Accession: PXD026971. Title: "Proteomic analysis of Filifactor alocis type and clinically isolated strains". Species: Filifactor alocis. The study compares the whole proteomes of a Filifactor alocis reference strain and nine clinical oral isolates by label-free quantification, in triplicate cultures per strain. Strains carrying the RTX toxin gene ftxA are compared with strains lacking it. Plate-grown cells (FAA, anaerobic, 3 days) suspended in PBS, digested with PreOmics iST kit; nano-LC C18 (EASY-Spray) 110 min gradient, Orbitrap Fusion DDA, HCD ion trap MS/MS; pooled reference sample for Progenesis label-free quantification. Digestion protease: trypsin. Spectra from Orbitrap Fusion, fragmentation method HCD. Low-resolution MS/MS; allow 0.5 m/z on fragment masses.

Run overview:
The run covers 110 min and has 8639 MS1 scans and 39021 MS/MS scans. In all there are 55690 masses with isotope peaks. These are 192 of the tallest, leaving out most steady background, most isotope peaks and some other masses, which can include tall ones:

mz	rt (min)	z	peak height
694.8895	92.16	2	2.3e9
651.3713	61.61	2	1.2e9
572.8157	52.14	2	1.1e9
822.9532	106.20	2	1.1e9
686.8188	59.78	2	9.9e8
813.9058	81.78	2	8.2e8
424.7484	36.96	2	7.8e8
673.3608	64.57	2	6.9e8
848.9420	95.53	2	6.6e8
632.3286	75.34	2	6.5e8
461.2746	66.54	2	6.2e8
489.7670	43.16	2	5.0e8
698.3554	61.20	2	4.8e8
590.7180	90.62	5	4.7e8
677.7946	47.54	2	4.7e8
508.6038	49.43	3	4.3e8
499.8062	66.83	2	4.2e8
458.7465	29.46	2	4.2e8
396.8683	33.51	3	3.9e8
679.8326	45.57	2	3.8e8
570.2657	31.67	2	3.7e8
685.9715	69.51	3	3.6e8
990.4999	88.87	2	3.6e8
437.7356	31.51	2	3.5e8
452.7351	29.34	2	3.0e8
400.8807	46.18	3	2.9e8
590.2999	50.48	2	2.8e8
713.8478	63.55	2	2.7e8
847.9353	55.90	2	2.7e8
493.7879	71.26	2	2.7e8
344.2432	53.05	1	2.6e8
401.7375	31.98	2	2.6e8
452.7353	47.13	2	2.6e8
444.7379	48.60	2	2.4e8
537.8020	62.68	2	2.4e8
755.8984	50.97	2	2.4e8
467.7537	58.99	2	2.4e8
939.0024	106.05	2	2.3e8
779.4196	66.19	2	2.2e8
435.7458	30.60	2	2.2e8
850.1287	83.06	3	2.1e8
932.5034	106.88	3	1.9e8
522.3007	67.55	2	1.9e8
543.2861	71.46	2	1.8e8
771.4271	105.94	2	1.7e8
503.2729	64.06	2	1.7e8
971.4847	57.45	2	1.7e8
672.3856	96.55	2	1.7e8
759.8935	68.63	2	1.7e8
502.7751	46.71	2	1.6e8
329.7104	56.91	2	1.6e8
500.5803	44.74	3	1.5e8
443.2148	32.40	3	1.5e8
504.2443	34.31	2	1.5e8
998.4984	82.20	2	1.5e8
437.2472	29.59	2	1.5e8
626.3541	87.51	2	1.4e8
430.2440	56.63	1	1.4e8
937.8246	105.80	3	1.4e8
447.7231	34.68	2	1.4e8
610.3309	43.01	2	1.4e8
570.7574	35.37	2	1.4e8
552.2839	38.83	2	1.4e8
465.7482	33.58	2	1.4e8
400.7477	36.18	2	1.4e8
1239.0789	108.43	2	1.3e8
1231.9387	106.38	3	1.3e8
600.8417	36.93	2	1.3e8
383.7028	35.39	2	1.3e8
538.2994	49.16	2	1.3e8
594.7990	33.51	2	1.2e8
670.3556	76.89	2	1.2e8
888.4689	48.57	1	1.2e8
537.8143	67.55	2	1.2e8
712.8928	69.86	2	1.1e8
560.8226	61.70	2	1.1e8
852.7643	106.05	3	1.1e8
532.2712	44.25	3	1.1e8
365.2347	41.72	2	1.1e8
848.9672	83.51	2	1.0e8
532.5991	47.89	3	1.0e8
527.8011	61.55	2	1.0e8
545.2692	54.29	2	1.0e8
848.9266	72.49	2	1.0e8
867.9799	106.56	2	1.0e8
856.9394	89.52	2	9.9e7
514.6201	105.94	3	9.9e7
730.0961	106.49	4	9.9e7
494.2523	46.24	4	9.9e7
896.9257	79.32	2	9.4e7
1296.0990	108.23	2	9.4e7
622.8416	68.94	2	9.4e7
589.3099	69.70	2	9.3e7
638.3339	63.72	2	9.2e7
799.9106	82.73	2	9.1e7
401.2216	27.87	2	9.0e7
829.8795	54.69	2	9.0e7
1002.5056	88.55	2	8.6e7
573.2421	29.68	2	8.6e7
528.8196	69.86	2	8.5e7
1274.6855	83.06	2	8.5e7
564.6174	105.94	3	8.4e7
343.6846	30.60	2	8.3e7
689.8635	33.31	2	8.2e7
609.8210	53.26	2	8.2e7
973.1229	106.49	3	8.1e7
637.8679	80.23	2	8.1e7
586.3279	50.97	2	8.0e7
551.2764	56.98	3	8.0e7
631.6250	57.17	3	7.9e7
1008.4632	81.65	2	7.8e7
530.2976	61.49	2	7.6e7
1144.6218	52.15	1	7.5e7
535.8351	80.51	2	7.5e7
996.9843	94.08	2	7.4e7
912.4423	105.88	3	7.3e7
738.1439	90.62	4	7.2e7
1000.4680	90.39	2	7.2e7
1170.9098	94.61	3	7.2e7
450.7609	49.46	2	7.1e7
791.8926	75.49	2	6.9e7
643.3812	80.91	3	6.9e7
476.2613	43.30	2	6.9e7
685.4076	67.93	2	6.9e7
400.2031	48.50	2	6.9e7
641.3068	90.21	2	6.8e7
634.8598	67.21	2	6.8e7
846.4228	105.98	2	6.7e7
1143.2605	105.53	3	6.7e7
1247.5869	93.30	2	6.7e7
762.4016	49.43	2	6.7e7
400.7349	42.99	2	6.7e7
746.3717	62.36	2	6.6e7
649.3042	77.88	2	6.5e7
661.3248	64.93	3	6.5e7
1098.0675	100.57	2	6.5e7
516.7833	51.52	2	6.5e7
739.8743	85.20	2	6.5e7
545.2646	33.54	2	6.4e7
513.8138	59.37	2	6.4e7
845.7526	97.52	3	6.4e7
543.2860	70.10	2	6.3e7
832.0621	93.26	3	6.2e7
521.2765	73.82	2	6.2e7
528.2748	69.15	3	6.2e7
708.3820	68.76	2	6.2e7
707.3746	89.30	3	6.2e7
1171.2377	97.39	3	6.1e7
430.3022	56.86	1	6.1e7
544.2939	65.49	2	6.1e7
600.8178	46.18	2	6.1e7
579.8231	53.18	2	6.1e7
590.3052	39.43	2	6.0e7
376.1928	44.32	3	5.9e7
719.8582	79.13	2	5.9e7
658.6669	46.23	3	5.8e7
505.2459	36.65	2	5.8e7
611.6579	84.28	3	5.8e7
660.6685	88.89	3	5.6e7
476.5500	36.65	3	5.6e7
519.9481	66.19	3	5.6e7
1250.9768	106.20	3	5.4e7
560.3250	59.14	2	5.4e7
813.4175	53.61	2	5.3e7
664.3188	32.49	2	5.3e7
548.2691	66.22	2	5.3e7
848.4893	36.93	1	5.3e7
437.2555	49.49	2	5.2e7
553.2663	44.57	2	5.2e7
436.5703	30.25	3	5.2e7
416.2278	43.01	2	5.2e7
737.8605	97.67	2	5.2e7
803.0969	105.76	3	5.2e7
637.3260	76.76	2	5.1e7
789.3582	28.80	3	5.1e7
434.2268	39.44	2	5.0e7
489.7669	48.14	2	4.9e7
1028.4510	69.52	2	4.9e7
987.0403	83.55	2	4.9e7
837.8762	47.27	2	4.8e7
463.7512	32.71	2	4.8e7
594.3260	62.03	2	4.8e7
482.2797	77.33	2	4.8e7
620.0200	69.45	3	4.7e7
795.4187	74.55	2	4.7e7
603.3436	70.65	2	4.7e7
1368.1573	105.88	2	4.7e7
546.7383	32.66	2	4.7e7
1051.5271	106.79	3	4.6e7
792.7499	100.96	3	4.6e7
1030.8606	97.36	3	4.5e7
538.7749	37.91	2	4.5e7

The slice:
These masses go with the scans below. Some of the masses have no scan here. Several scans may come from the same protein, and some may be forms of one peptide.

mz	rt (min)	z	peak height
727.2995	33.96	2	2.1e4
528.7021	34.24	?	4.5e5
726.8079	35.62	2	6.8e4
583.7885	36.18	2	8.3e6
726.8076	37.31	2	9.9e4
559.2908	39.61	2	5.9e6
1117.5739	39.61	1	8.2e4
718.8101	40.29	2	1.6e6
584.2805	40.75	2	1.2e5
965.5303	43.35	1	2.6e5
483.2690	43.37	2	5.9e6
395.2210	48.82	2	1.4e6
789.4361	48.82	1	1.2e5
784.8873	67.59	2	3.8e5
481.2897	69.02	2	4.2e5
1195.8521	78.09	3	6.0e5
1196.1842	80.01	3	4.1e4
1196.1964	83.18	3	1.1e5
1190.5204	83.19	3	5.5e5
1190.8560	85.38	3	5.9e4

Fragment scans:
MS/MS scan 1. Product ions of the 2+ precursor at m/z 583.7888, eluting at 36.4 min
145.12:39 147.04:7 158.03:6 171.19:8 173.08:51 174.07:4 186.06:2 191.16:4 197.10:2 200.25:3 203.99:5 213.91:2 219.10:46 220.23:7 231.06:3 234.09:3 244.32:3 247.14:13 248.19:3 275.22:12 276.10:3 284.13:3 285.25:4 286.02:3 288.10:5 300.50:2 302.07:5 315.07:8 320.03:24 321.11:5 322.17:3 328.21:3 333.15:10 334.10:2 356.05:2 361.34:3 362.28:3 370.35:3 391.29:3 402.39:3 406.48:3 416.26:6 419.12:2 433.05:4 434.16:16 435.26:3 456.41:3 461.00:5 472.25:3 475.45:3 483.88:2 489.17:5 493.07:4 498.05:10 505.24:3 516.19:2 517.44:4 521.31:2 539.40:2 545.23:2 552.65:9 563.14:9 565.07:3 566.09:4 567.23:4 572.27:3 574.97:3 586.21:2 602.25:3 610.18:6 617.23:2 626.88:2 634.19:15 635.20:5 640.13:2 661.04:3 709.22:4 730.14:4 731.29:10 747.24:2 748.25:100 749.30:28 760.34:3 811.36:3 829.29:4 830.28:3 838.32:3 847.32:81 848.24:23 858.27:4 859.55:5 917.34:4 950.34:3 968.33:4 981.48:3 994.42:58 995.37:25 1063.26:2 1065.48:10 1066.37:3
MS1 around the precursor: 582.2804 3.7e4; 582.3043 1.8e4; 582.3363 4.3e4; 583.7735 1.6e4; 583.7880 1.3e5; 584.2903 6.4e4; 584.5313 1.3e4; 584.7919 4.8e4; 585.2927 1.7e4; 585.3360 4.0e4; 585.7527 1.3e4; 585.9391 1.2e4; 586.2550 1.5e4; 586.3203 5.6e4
Best candidate: TAFVNAETGEK (confidence 0.99)
Protein: Lipoprotein (HMPREF0389_01610, D6GU20)
Annotation: y7 (748.25) | y8 (847.32) | y9 (994.42) | b2 (173.08) | a2 (145.12) | y7 iso1 (749.30) | y9 iso1 (995.37) | b3 (320.03) | y8 iso1 (848.24) | y4 (434.16) | y6 (634.19) | y7-NH3 (731.29) | y9^2 (498.05) | y10 (1065.48) | y3 (333.15) | y5 (563.14) | y3-H2O (315.07) | y1 (147.04) | b3-H2O (302.07) | y6 iso1 (635.20) | y8-H2O (829.29) | y2 (276.10) | y10 iso1 (1066.37) | y4 iso1 (435.26) | b5-NH3 (516.19) | y6-NH3 (617.23) | b4 (419.12) | b6-H2O (586.21) | y5-H2O (545.23)

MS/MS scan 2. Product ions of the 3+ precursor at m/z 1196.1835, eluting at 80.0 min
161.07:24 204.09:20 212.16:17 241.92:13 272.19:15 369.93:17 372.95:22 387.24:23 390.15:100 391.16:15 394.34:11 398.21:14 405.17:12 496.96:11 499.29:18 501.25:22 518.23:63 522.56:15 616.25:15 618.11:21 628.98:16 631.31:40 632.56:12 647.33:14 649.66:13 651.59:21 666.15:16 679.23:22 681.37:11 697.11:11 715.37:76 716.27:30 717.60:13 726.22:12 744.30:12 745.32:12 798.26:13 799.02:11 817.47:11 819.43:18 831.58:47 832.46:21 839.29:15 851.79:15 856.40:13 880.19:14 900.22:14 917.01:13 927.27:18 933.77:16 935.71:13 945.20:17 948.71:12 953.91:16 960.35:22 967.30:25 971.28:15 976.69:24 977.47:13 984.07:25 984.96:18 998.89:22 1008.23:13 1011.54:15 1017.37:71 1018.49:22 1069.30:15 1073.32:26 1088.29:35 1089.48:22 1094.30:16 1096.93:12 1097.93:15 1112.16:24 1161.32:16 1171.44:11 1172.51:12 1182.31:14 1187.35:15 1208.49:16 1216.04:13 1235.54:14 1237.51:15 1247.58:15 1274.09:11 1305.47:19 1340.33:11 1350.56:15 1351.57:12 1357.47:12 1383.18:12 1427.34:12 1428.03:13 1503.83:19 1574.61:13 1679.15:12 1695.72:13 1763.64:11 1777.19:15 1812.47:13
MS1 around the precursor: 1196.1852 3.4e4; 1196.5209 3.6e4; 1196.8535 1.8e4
Best candidate: STTDPNVTEQNSTDETGN[Deamidated]TNEDM[Oxidation]AGESLLQWGK (confidence 0.30) or STTDPNVTEQNSTDETGNTN[Deamidated]EDM[Oxidation]AGESLLQWGK (confidence 0.30) or STTDPNVTEQNSTDETGNTNEDM[Oxidation]AGESLLQWGK selected as M+1 (confidence 0.25) or STTDPNVTEQN[Deamidated]STDETGNTNEDM[Oxidation]AGESLLQWGK (confidence 0.05)
Protein: Lipoprotein (HMPREF0389_01610, D6GU20)
Annotation for the leading candidate: y3 (390.15) | b7 (715.37) | y9 (1017.37) | y4 (518.23) | y7 (831.58) | y5 (631.31) | y10 (1088.29) | b7 iso1 (716.27) | b10 (1073.32) | a2 (161.07) | y10 iso1 (1089.48) | y8 (960.35) | y9 iso1 (1018.49) | y7 iso1 (832.46) | y2 (204.09) | b9-H2O (927.27) | b9 (945.20) | y17^2 (933.77) | b6 (616.25) | b11 (1187.35) | y12 (1350.56) | y3 iso1 (391.16) | y11 (1235.54) | b8-H2O (798.26) | y6 (744.30) | y12 iso1 (1351.57) | b4 (405.17) | b13-H2O (1357.47)

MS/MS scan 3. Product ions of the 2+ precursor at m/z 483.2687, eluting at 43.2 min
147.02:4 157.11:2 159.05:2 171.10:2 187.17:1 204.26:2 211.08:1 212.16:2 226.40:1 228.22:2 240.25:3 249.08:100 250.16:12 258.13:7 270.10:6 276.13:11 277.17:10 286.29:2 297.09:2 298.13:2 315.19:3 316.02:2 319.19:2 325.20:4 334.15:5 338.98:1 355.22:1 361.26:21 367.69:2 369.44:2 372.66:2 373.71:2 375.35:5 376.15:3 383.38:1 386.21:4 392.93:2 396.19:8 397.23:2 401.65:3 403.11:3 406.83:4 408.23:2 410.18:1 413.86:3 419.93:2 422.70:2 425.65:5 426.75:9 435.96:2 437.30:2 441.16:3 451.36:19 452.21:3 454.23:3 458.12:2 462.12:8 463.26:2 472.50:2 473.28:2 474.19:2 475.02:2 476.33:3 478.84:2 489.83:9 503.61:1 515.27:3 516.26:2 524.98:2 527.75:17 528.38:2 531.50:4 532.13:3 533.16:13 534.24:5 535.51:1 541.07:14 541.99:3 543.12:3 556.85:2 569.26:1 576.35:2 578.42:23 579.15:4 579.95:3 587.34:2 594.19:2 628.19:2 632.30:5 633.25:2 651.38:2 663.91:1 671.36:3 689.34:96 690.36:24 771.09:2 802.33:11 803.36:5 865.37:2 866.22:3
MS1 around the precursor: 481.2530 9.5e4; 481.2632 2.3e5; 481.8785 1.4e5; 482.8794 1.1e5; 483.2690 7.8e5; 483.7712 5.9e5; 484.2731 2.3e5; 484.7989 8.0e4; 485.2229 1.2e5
Best candidate: YIGVASVEK (confidence 0.99)
Protein: Lipoprotein (HMPREF0389_01610, D6GU20)
Annotation: a2 (249.08) | y7 (689.34) | b7 (690.36) | y5 (533.16) | y8 or b8-NH3 (802.33) | y2 (276.13) | b2 (277.17) | y6 (632.30) | y5 iso1 (534.24) | b3 (334.15) | y1 (147.02) | y5-H2O (515.27) | y7-H2O (671.36) | y6 iso1 (633.25)

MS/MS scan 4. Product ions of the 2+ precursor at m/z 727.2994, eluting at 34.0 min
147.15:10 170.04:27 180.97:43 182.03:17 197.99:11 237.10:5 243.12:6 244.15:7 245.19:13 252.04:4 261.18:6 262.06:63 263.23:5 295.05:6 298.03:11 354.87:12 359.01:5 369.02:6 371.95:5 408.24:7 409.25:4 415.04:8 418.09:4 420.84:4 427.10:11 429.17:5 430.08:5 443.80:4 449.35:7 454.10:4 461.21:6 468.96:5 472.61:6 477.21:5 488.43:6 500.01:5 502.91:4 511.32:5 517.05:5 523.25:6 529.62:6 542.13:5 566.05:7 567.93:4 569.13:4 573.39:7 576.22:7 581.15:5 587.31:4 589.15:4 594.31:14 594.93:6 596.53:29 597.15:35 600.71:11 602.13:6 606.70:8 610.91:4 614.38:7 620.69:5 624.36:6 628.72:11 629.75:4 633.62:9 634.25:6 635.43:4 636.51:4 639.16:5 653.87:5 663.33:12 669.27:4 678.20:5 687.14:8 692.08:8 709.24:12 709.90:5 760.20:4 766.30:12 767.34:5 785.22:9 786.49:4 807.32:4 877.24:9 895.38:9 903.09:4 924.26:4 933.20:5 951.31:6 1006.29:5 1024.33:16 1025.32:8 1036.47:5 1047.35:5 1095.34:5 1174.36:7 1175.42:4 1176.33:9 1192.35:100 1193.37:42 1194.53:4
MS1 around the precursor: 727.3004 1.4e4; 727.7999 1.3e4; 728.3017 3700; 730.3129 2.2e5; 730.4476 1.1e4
Best candidate: NM[Oxidation]PAEEGN[Deamidated]ADFNK (confidence 0.99)
Protein: Lipoprotein (HMPREF0389_01610, D6GU20)
Annotation: y11 (1192.35) | b2 (262.06) | y11^2 (597.15) | y9 (1024.33) | y5 (594.31) | y6 (709.24) | y7 (766.30) | y1 (147.15) | y8 (895.38) | y8-H2O (877.24) | b11-NH3 (1176.33) | y9 iso1 (1025.32) | y3 (408.24) | y5-H2O (576.22) | y2 (261.18) | y2-H2O (243.12) | y4 (523.25) | y9-H2O (1006.29) | b3 (359.01) | y7 iso1 (767.34) | b5-NH3 (542.13) | y10 (1095.34)

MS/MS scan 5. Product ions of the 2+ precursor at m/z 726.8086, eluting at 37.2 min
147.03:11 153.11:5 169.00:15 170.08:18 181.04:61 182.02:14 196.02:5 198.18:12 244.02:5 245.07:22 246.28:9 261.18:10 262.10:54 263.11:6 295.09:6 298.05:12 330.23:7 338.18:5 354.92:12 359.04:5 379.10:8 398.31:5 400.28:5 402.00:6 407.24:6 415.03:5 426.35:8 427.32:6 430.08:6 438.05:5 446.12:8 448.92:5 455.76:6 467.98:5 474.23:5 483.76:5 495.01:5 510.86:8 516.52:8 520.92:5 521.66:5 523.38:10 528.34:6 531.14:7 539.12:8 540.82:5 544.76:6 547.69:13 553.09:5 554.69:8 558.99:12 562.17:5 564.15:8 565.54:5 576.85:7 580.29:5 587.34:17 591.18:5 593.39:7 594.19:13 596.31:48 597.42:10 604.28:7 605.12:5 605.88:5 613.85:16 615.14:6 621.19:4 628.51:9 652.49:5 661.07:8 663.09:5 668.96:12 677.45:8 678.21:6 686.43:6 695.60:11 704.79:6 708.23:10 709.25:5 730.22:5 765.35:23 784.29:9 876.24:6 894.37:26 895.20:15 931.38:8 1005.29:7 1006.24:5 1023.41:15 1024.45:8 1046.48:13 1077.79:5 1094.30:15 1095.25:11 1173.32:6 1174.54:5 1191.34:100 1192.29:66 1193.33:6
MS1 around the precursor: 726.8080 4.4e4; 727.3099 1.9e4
Relative to scan 4, this peptide measures about 0.98 Da lighter. Shared peaks include that scan's b2, b3, y1, y2, y4 and y5.
Best candidate: NM[Oxidation]PAEEGNADFNK (confidence 0.99)
Protein: Lipoprotein (HMPREF0389_01610, D6GU20)
Annotation: y11 (1191.34) | b2 (262.10) | y11^2 (596.31) | y8 (894.37) | y7 (765.35) | b2-NH3 (245.07) | y11-H2O^2 (587.34) | y10 (1094.30) | y8 iso1 (895.20) | y9 (1023.41) | y10^2 (547.69) | y5 (594.19) | y6^2 (354.92) | b5 (558.99) | y10 iso1 (1095.25) | y1 (147.03) | y6 (708.23) | y4 (523.38) | y2 (261.18) | y9 iso1 (1024.45) | y9-H2O (1005.29) | a5 (531.14) | b4 (430.08) | y8-H2O (876.24) | a4 (402.00) | b3 (359.04) | y6 iso1 (709.25)

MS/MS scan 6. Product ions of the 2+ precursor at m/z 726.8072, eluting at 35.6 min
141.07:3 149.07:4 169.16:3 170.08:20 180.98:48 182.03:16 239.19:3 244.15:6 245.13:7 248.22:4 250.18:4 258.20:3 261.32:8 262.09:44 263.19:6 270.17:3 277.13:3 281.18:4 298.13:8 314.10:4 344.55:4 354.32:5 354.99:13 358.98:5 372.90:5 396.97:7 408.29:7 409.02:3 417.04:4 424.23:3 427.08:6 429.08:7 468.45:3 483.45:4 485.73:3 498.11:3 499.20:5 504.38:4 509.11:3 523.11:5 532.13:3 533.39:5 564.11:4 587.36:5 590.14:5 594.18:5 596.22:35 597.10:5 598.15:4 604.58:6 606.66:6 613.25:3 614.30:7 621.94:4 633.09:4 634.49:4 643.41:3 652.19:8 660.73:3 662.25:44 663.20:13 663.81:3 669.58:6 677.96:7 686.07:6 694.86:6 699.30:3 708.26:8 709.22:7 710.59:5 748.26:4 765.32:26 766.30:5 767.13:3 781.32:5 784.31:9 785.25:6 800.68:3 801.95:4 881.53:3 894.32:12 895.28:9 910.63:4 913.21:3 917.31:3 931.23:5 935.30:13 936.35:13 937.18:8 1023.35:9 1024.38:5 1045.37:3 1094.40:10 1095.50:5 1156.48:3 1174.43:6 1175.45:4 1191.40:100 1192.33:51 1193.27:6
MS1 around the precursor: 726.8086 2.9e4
The same precursor as scan 5, but 2 min earlier. Recurring here: that scan's y6, y6^2, y7, y8, y9, y10, y11 and y11^2.
Best candidate: NM[Oxidation]PAEEGNADFNK (confidence 0.99)
Protein: Lipoprotein (HMPREF0389_01610, D6GU20)
Annotation: y11 (1191.40) | b2 (262.09) | y11^2 (596.22) | y7 (765.32) | y6^2 (354.99) | y8 (894.32) | y10 (1094.40) | y9 (1023.35) | y6 (708.26) | y3 (408.29) | y7 iso1 (766.30) | y9 iso1 (1024.38) | b3 (358.98) | y10 iso1 (1095.50) | y5 (594.18) | y4 (523.11) | y7-NH3 (748.26) | b10 (1045.37)

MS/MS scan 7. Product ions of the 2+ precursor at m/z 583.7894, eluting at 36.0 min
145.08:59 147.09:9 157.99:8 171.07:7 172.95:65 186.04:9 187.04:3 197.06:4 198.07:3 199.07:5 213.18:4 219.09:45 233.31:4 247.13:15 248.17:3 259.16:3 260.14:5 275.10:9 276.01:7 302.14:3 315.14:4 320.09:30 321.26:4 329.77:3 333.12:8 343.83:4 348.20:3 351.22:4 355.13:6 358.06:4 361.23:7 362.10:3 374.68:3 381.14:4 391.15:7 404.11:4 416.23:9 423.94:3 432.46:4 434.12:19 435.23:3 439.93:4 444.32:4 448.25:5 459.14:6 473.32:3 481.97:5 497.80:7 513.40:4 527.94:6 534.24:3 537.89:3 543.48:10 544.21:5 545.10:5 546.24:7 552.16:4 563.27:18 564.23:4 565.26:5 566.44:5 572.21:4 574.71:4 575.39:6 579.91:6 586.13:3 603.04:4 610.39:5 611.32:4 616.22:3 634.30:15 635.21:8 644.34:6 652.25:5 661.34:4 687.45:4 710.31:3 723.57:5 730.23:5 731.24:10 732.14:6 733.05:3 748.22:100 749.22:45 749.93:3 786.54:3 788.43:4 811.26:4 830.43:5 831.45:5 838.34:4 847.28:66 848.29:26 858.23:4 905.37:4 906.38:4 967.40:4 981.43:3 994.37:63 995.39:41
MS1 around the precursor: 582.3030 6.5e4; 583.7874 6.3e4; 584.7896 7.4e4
The same precursor as scan 1 and at about the same time. Recurring here: that scan's y1, y3, y4, y5, y6, y7, y8 and y9.
Best candidate: TAFVNAETGEK (confidence 0.99)
Protein: Lipoprotein (HMPREF0389_01610, D6GU20)
Annotation: y7 (748.22) | y8 (847.28) | b2 (172.95) | y9 (994.37) | a2 (145.08) | y7 iso1 (749.22) | y9 iso1 (995.39) | b3 (320.09) | y8 iso1 (848.29) | y4 (434.12) | y5 (563.27) | y6 (634.30) | y7-NH3 (731.24) | y1 (147.09) | y3 (333.12) | a4 (391.15) | y7-NH3 iso1 (732.14) | y7-H2O (730.23) | y5 iso1 (564.23) | y4 iso1 (435.23) | b3-H2O (302.14) | y6-H2O (616.22)

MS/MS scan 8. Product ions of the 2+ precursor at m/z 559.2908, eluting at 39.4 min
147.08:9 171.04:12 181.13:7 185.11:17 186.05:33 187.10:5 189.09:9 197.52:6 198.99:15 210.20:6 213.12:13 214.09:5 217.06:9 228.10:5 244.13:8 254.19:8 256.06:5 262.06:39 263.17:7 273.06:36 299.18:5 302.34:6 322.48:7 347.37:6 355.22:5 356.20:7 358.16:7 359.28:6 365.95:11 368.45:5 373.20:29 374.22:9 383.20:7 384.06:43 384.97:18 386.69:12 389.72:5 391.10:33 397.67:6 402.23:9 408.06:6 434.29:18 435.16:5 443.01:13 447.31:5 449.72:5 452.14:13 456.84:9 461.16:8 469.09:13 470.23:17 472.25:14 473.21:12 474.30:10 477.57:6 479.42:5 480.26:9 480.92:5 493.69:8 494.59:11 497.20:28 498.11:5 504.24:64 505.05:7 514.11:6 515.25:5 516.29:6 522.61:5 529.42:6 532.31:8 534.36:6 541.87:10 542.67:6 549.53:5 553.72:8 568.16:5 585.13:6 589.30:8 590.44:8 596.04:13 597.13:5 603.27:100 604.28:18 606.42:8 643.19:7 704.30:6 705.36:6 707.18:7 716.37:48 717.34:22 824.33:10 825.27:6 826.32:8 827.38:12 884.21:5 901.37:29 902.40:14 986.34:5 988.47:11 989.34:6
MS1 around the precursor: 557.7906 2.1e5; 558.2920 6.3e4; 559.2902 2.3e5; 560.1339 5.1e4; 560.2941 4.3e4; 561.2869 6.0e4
Best candidate: ESGQIVIEDK (confidence 0.99)
Protein: Lipoprotein (HMPREF0389_01610, D6GU20)
Annotation: y5 (603.27) | y4 (504.24) | y6 (716.37) | b4-H2O (384.06) | y2 (262.06) | y3 (391.10) | y8 (901.37) | b5-H2O (497.20) | y6 iso1 (717.34) | y5 iso1 (604.28) | b2-H2O (198.99) | y8 iso1 (902.40) | y7-NH3 (827.38) | y9 (988.47) | y1 (147.08) | b2 (217.06) | a2 (189.09) | b4 (402.23) | y2-H2O (244.13) | y4 iso1 (505.05) | y9 iso1 (989.34) | b3-H2O (256.06)

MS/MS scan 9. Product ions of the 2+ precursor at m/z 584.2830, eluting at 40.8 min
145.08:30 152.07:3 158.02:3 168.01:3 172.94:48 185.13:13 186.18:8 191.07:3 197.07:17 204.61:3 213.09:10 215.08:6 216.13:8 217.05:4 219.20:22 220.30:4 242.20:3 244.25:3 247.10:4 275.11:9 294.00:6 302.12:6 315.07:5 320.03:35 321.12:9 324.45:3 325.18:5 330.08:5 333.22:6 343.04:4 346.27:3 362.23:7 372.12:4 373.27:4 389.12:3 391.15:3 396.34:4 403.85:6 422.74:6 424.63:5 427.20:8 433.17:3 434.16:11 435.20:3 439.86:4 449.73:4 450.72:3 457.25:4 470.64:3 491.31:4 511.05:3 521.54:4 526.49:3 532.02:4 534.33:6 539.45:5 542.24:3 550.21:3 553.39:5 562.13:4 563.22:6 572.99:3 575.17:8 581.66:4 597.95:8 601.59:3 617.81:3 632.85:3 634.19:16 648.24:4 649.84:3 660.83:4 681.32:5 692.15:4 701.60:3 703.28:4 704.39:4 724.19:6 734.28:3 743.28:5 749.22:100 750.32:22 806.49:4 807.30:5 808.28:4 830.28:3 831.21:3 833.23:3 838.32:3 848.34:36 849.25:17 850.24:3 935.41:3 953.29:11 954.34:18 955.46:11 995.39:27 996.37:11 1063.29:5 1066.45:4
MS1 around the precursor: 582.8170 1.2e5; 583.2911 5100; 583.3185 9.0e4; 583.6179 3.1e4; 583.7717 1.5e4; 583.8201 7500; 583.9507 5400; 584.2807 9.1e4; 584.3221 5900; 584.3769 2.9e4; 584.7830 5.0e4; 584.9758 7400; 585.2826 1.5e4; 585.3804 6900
Compared with scan 7, the neutral mass is about 0.99 Da heavier. The peaks in common include that scan's b2, b3, y3, y4, y5 and y6.
Best candidate: TAFVN[Deamidated]AETGEK (confidence 0.99)
Protein: Lipoprotein (HMPREF0389_01610, D6GU20)
Annotation: y7 (749.22) | b2 (172.94) | y8 (848.34) | b3 (320.03) | a2 (145.08) | y9 (995.39) | y7 iso1 (750.32) | y8 iso1 (849.25) | y6 (634.19) | y4 (434.16) | y9 iso1 (996.37) | y5 (563.22) | y3 (333.22) | b3-H2O (302.12) | y3-H2O (315.07) | y10 (1066.45) | y8-H2O (830.28) | y4 iso1 (435.20) | b7 (734.28) | a4 (391.15)

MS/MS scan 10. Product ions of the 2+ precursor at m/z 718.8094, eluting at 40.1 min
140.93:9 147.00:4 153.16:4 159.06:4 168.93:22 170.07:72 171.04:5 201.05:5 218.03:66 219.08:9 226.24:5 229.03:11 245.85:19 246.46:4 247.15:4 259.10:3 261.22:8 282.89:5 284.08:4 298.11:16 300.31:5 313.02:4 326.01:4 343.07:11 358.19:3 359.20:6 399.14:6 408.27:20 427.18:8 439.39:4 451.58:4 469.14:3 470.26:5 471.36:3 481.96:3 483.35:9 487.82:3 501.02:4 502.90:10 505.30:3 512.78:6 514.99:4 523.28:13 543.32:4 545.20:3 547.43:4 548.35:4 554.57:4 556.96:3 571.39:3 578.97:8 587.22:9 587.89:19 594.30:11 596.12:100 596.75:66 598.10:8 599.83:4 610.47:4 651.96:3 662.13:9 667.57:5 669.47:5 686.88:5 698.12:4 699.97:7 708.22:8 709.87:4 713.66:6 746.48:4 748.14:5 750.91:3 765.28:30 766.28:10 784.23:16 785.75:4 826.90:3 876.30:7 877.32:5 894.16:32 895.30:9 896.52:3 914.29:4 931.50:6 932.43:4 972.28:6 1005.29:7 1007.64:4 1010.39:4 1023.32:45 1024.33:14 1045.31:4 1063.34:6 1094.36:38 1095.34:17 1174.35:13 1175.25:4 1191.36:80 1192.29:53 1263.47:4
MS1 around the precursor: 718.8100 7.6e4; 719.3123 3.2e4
Compared with scan 6, this peptide measures about 16.00 Da lighter. The peaks in common include scan 6's y5, y6, y7, y8, y9, y10, y11 and y11^2. Moved by the same mass: scan 6's b2 to 245.85, b3 to 343.07.
Best candidate: NMPAEEGNADFNK (confidence 0.99)
Protein: Lipoprotein (HMPREF0389_01610, D6GU20)
Annotation: y11^2 (596.12) | y11 (1191.36) | a2 (218.03) | y11 iso1 (1192.29) | y9 (1023.32) | y10 (1094.36) | y8 (894.16) | y7 (765.28) | y3 (408.27) | b2 (245.85) | y10 iso1 (1095.34) | y9 iso1 (1024.33) | y4 (523.28) | y11-NH3 (1174.35) | b3 (343.07) | b2-NH3 (229.03) | y5 (594.30) | y7 iso1 (766.28) | y11-H2O^2 (587.22) | y8 iso1 (895.30) | y12^2 (662.13) | y6 (708.22) | y2 (261.22) | y9-H2O (1005.29) | y8-H2O (876.30) | y7-NH3 (748.14) | y1 (147.00) | b5 (543.32) | b3-NH3 (326.01) | y11-NH3 iso1 (1175.25) | b9 (914.29)

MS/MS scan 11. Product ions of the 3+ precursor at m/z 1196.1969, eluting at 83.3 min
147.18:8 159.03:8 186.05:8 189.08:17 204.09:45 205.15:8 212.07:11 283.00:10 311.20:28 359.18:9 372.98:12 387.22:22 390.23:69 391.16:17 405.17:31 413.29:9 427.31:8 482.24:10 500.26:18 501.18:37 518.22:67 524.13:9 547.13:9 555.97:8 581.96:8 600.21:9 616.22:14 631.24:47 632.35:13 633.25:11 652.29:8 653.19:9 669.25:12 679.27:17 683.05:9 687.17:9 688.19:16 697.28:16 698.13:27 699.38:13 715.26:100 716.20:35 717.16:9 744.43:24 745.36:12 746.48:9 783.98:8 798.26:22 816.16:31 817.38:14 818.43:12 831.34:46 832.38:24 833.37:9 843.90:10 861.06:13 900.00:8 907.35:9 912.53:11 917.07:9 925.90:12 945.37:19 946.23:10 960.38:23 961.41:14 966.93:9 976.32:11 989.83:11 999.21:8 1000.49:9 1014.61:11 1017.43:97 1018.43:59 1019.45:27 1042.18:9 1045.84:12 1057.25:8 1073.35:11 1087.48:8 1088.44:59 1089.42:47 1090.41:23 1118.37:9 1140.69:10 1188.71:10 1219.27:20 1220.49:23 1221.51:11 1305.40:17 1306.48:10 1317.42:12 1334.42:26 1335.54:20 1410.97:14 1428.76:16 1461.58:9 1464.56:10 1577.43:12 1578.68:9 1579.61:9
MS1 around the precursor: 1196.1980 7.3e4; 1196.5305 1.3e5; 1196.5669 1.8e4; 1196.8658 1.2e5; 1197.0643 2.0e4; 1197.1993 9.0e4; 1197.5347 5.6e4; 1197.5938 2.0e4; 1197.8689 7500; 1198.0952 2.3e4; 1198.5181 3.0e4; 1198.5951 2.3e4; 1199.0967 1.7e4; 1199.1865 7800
Best candidate: STTDPNVTEQNSTDETGNTNEDM[Oxidation]AGESLLQWGK selected as M+1 (confidence 0.80) or another sequence or form (confidence 0.20)
Protein: Lipoprotein (HMPREF0389_01610, D6GU20), if the peptide is right
Annotation: b7 (715.26) | y9 (1017.43) | y3 (390.23) | y4 (518.22) | y9 iso1 (1018.43) | y10 (1088.44) | y10 iso1 (1089.42) | y5 (631.24) | y7 (831.34) | y2 (204.09) | y4-NH3 (501.18) | b7 iso1 (716.20) | b8 (816.16) | b4 (405.17) | b7-NH3 (698.13) | y6 (744.43) | y7 iso1 (832.38) | y8 (960.38) | b8-H2O (798.26) | b9 (945.37) | b2 (189.08) | y3 iso1 (391.16) | b7-H2O (697.28) | y8 iso1 (961.41) | b6 (616.22) | b16^2 (861.06) | y5 iso1 (632.35) | y6 iso1 (745.36) | b10 (1073.35) | b9 iso1 (946.23) | y13-H2O (1461.58) | b21^2 (1118.37) | y9-NH3 (1000.49) | y2-H2O (186.05) | Imm-W (159.03) | y1 (147.18)

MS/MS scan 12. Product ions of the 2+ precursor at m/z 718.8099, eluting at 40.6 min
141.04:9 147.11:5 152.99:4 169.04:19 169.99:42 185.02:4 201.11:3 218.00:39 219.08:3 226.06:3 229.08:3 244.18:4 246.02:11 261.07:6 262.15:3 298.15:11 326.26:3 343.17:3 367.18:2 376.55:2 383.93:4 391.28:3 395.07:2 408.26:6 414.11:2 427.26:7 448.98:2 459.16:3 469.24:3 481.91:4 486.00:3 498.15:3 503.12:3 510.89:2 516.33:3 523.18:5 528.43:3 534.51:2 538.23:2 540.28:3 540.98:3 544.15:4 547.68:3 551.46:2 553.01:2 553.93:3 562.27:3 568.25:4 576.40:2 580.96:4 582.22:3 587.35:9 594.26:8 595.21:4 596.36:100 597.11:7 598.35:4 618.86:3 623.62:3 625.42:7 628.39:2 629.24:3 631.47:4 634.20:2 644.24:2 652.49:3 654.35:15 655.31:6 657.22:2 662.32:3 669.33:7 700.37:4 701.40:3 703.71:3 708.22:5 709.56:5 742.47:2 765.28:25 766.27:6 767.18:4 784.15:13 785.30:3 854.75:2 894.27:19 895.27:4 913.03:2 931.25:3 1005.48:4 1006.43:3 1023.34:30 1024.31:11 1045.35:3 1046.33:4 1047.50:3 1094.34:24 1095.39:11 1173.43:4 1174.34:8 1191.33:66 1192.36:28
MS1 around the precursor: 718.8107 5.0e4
The same precursor as scan 10 and at about the same time. Recurring here: scan 10's y5, y6, y7, y8, y9, y10, y11 and y11^2.
Best candidate: NMPAEEGNADFNK (confidence 0.99)
Protein: Lipoprotein (HMPREF0389_01610, D6GU20)
Annotation: y11^2 (596.36) | y11 (1191.33) | a2 (218.00) | y9 (1023.34) | y11 iso1 (1192.36) | y7 (765.28) | y10 (1094.34) | y8 (894.27) | y9 iso1 (1024.31) | y10 iso1 (1095.39) | b2 (246.02) | y11-H2O^2 (587.35) | y5 (594.26) | y2 (261.07) | y3 (408.26) | y7 iso1 (766.27) | y4 (523.18) | y6 (708.22) | y1 (147.11) | y11-H2O (1173.43) | y8 iso1 (895.27) | y5 iso1 (595.21) | b3 (343.17) | b4 (414.11)

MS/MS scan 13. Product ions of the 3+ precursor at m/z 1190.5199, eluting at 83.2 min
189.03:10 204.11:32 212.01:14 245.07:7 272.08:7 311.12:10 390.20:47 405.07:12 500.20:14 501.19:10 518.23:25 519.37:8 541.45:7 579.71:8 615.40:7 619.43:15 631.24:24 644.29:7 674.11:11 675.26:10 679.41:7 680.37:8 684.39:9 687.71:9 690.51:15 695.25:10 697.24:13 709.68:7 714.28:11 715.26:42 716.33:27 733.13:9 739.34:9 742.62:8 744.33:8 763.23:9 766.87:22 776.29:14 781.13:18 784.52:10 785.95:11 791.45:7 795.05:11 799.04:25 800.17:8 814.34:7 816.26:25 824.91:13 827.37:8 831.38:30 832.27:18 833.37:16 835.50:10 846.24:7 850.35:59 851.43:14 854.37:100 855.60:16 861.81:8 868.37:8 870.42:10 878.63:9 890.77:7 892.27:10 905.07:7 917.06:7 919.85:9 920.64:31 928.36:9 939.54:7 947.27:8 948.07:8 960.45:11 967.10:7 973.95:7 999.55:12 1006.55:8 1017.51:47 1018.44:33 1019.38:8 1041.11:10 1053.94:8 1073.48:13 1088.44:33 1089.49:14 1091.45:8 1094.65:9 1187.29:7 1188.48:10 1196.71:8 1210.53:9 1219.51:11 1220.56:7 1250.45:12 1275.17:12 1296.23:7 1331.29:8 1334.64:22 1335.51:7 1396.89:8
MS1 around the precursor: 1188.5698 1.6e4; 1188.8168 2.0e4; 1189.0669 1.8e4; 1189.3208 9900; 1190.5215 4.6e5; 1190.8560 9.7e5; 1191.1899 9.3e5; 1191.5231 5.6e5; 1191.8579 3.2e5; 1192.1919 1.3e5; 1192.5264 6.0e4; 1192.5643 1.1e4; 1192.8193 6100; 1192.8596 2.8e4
Best candidate: STTDPNVTEQNSTDETGNTNEDMAGESLLQWGK (confidence 0.99)
Protein: Lipoprotein (HMPREF0389_01610, D6GU20)
Annotation: y9 (1017.51) | y3 (390.20) | b7 (715.26) | y10 (1088.44) | y9 iso1 (1018.44) | y2 (204.11) | y7 (831.38) | y4 (518.23) | b8 (816.26) | y5 (631.24) | y12 (1334.64) | y7 iso1 (832.27) | y10 iso1 (1089.49) | y4-H2O (500.20) | b10 (1073.48) | b7-H2O (697.24) | b4 (405.07) | y8 (960.45) | y11 (1219.51) | b2 (189.03) | b9-NH3 (928.36) | y4 iso1 (519.37) | y6 (744.33) | b20^2 (1053.94) | b3-H2O (272.08) | y7-NH3 (814.34) | y12 iso1 (1335.51) | y11 iso1 (1220.56)

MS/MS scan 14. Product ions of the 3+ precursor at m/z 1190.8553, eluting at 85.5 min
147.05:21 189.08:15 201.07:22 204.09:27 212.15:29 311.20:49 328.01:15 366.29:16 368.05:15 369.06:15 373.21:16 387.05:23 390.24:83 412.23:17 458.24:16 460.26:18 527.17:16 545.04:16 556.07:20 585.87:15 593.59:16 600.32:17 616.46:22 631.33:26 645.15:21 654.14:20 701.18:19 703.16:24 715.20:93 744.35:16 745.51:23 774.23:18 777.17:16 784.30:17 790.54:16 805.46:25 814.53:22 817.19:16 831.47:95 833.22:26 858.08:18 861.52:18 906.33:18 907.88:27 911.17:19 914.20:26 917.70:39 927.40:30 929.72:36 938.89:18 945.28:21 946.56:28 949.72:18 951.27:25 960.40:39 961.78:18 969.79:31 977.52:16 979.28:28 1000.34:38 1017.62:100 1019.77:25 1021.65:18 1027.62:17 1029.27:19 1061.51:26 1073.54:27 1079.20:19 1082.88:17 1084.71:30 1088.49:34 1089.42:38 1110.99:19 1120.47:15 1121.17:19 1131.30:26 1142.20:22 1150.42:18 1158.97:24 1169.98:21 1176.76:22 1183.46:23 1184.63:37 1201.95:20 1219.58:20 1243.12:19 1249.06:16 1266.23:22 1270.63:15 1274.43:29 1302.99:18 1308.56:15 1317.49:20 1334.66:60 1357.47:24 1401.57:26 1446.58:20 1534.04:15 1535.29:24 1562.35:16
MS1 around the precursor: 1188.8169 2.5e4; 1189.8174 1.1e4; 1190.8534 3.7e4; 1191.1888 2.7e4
Best candidate: STTDPNVTEQNSTDETGNTNEDMAGESLLQWGK selected as M+1 (confidence 0.98)
Protein: Lipoprotein (HMPREF0389_01610, D6GU20)
Annotation: y9 (1017.62) | y7 (831.47) | b7 (715.20) | y3 (390.24) | y12 (1334.66) | y8 (960.40) | p-H2O^3 (1184.63) | y10 (1088.49) | b9-H2O (927.40) | b12 (1274.43) | b18^2 (946.56) | b10 (1073.54) | y2 (204.09) | y5 (631.33) | b13-H2O (1357.47) | b4-H2O (387.05) | y1 (147.05) | b9 (945.28) | y11 (1219.58) | y3-NH3 or y6^2 (373.21) | y23^2 (1249.06) | y6 (744.35) | b2 (189.08)

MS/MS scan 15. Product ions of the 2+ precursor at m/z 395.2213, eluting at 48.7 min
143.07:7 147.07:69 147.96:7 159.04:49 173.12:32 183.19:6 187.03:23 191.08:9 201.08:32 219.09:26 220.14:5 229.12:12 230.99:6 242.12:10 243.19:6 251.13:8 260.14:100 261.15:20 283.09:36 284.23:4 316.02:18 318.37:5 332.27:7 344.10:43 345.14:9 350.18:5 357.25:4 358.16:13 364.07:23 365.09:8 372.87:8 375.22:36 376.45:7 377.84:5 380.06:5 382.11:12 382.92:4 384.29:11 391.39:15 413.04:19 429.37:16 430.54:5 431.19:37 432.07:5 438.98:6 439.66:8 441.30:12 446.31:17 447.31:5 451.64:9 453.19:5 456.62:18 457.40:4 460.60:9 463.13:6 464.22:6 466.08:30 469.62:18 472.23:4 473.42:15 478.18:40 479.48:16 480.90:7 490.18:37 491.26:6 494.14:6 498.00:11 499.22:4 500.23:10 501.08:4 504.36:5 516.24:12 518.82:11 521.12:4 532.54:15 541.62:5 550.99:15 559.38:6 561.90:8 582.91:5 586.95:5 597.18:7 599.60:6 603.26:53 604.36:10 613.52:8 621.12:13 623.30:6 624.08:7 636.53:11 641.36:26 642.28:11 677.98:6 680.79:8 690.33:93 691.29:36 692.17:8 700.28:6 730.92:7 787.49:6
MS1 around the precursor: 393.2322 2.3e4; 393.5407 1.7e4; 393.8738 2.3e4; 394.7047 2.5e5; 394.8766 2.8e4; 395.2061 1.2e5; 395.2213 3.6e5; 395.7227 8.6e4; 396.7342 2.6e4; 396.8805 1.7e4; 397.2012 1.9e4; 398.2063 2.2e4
Best candidate: VSIDDLK (confidence 0.98)
Protein: Lipoprotein (HMPREF0389_01610, D6GU20)
Annotation: y2 (260.14) | y6 (690.33) | y1 (147.07) | y5 (603.26) | a2 (159.04) | y4 (490.18) | y3 (375.22) | y6 iso1 (691.29) | b2 (187.03) | y3-NH3 (358.16) | y2-H2O (242.12) | y5 iso1 (604.36) | y4 iso1 (491.26) | y4-H2O (472.23)

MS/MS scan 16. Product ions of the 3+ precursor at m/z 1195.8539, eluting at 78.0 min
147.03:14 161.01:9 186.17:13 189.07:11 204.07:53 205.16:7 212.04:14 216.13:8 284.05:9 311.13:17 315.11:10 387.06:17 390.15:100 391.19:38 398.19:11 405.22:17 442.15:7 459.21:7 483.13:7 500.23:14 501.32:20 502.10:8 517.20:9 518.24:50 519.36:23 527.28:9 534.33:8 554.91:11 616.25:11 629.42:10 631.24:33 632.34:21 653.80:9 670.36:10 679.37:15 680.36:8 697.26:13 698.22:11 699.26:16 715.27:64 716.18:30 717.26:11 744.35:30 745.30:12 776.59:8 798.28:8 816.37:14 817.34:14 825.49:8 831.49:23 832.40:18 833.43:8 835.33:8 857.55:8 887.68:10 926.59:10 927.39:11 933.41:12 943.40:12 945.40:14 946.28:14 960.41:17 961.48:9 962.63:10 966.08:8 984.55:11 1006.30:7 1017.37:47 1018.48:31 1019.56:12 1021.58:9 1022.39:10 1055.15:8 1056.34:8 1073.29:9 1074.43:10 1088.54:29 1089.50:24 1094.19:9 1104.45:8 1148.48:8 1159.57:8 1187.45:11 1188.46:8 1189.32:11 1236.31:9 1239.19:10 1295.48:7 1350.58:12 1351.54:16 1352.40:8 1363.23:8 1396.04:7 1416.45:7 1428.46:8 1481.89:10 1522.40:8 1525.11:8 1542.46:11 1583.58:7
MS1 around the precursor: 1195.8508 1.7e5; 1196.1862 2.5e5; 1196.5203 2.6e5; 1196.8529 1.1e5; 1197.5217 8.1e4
Compared with scan 13, the neutral mass is about 16.00 Da heavier. Shared peaks include that scan's y3, y4, y5, y6, y7, y8, y9 and y10. Shifted by that mass: scan 13's y12 to 1350.58.
Best candidate: STTDPNVTEQNSTDETGNTNEDM[Oxidation]AGESLLQWGK (confidence 0.99)
Protein: Lipoprotein (HMPREF0389_01610, D6GU20)
Annotation: y3 (390.15) | b7 (715.27) | y2 (204.07) | y4 (518.24) | y9 (1017.37) | y5 (631.24) | y9 iso1 (1018.48) | y6 (744.35) | b7 iso1 (716.18) | y10 (1088.54) | y10 iso1 (1089.50) | y7 (831.49) | y4 iso1 (519.36) | b4 (405.22) | y8 (960.41) | b4-H2O (387.06) | y4-H2O (500.23) | b8 (816.37) | b18^2 (946.28) | y1 (147.03) | b9 (945.40) | b7-H2O (697.26) | y8-NH3 (943.40) | y12 (1350.58) | y17^2 (933.41) | y6 iso1 (745.30) | b2 (189.07) | b6 (616.25) | b9-H2O (927.39) | b11 (1187.45) | b10 (1073.29) | y8 iso1 (961.48) | a2 (161.01) | b8-H2O (798.28) | b11 iso1 (1188.46)

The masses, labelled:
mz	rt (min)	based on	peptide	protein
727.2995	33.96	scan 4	NM[Oxidation]PAEEGN[Deamidated]ADFNK	Lipoprotein (D6GU20)
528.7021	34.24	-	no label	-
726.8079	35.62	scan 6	NM[Oxidation]PAEEGNADFNK	Lipoprotein (D6GU20)
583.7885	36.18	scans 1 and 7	TAFVNAETGEK	Lipoprotein (D6GU20)
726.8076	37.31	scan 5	NM[Oxidation]PAEEGNADFNK	Lipoprotein (D6GU20)
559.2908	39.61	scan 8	ESGQIVIEDK	Lipoprotein (D6GU20)
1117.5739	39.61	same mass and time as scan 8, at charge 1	ESGQIVIEDK	Lipoprotein (D6GU20)
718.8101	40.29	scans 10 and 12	NMPAEEGNADFNK	Lipoprotein (D6GU20)
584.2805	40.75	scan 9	TAFVN[Deamidated]AETGEK	Lipoprotein (D6GU20)
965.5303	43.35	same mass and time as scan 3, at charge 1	YIGVASVEK	Lipoprotein (D6GU20)
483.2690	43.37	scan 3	YIGVASVEK	Lipoprotein (D6GU20)
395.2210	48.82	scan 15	VSIDDLK	Lipoprotein (D6GU20)
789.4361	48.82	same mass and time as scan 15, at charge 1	VSIDDLK	Lipoprotein (D6GU20)
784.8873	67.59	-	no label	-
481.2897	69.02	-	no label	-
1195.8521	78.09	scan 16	STTDPNVTEQNSTDETGNTNEDM[Oxidation]AGESLLQWGK	Lipoprotein (D6GU20)
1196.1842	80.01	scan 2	STTDPNVTEQNSTDETGN[Deamidated]TNEDM[Oxidation]AGESLLQWGK (modification uncertain)	Lipoprotein (D6GU20)
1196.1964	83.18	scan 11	STTDPNVTEQNSTDETGNTNEDM[Oxidation]AGESLLQWGK selected as M+1 (uncertain)	Lipoprotein (D6GU20), if the peptide is right
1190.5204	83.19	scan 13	STTDPNVTEQNSTDETGNTNEDMAGESLLQWGK	Lipoprotein (D6GU20)
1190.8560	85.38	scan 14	STTDPNVTEQNSTDETGNTNEDMAGESLLQWGK selected as M+1	Lipoprotein (D6GU20)

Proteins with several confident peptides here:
- Scans 1, 2, 3, 4, 5, 6, 7, 8, 9, 10, 12, 13, 14, 15 and 16: 6 peptides of Lipoprotein (HMPREF0389_01610, D6GU20). These scans cover residues 30-62, 69-91, 101-118 and 156-164 of its 236 residues. Scan 11 may belong here too.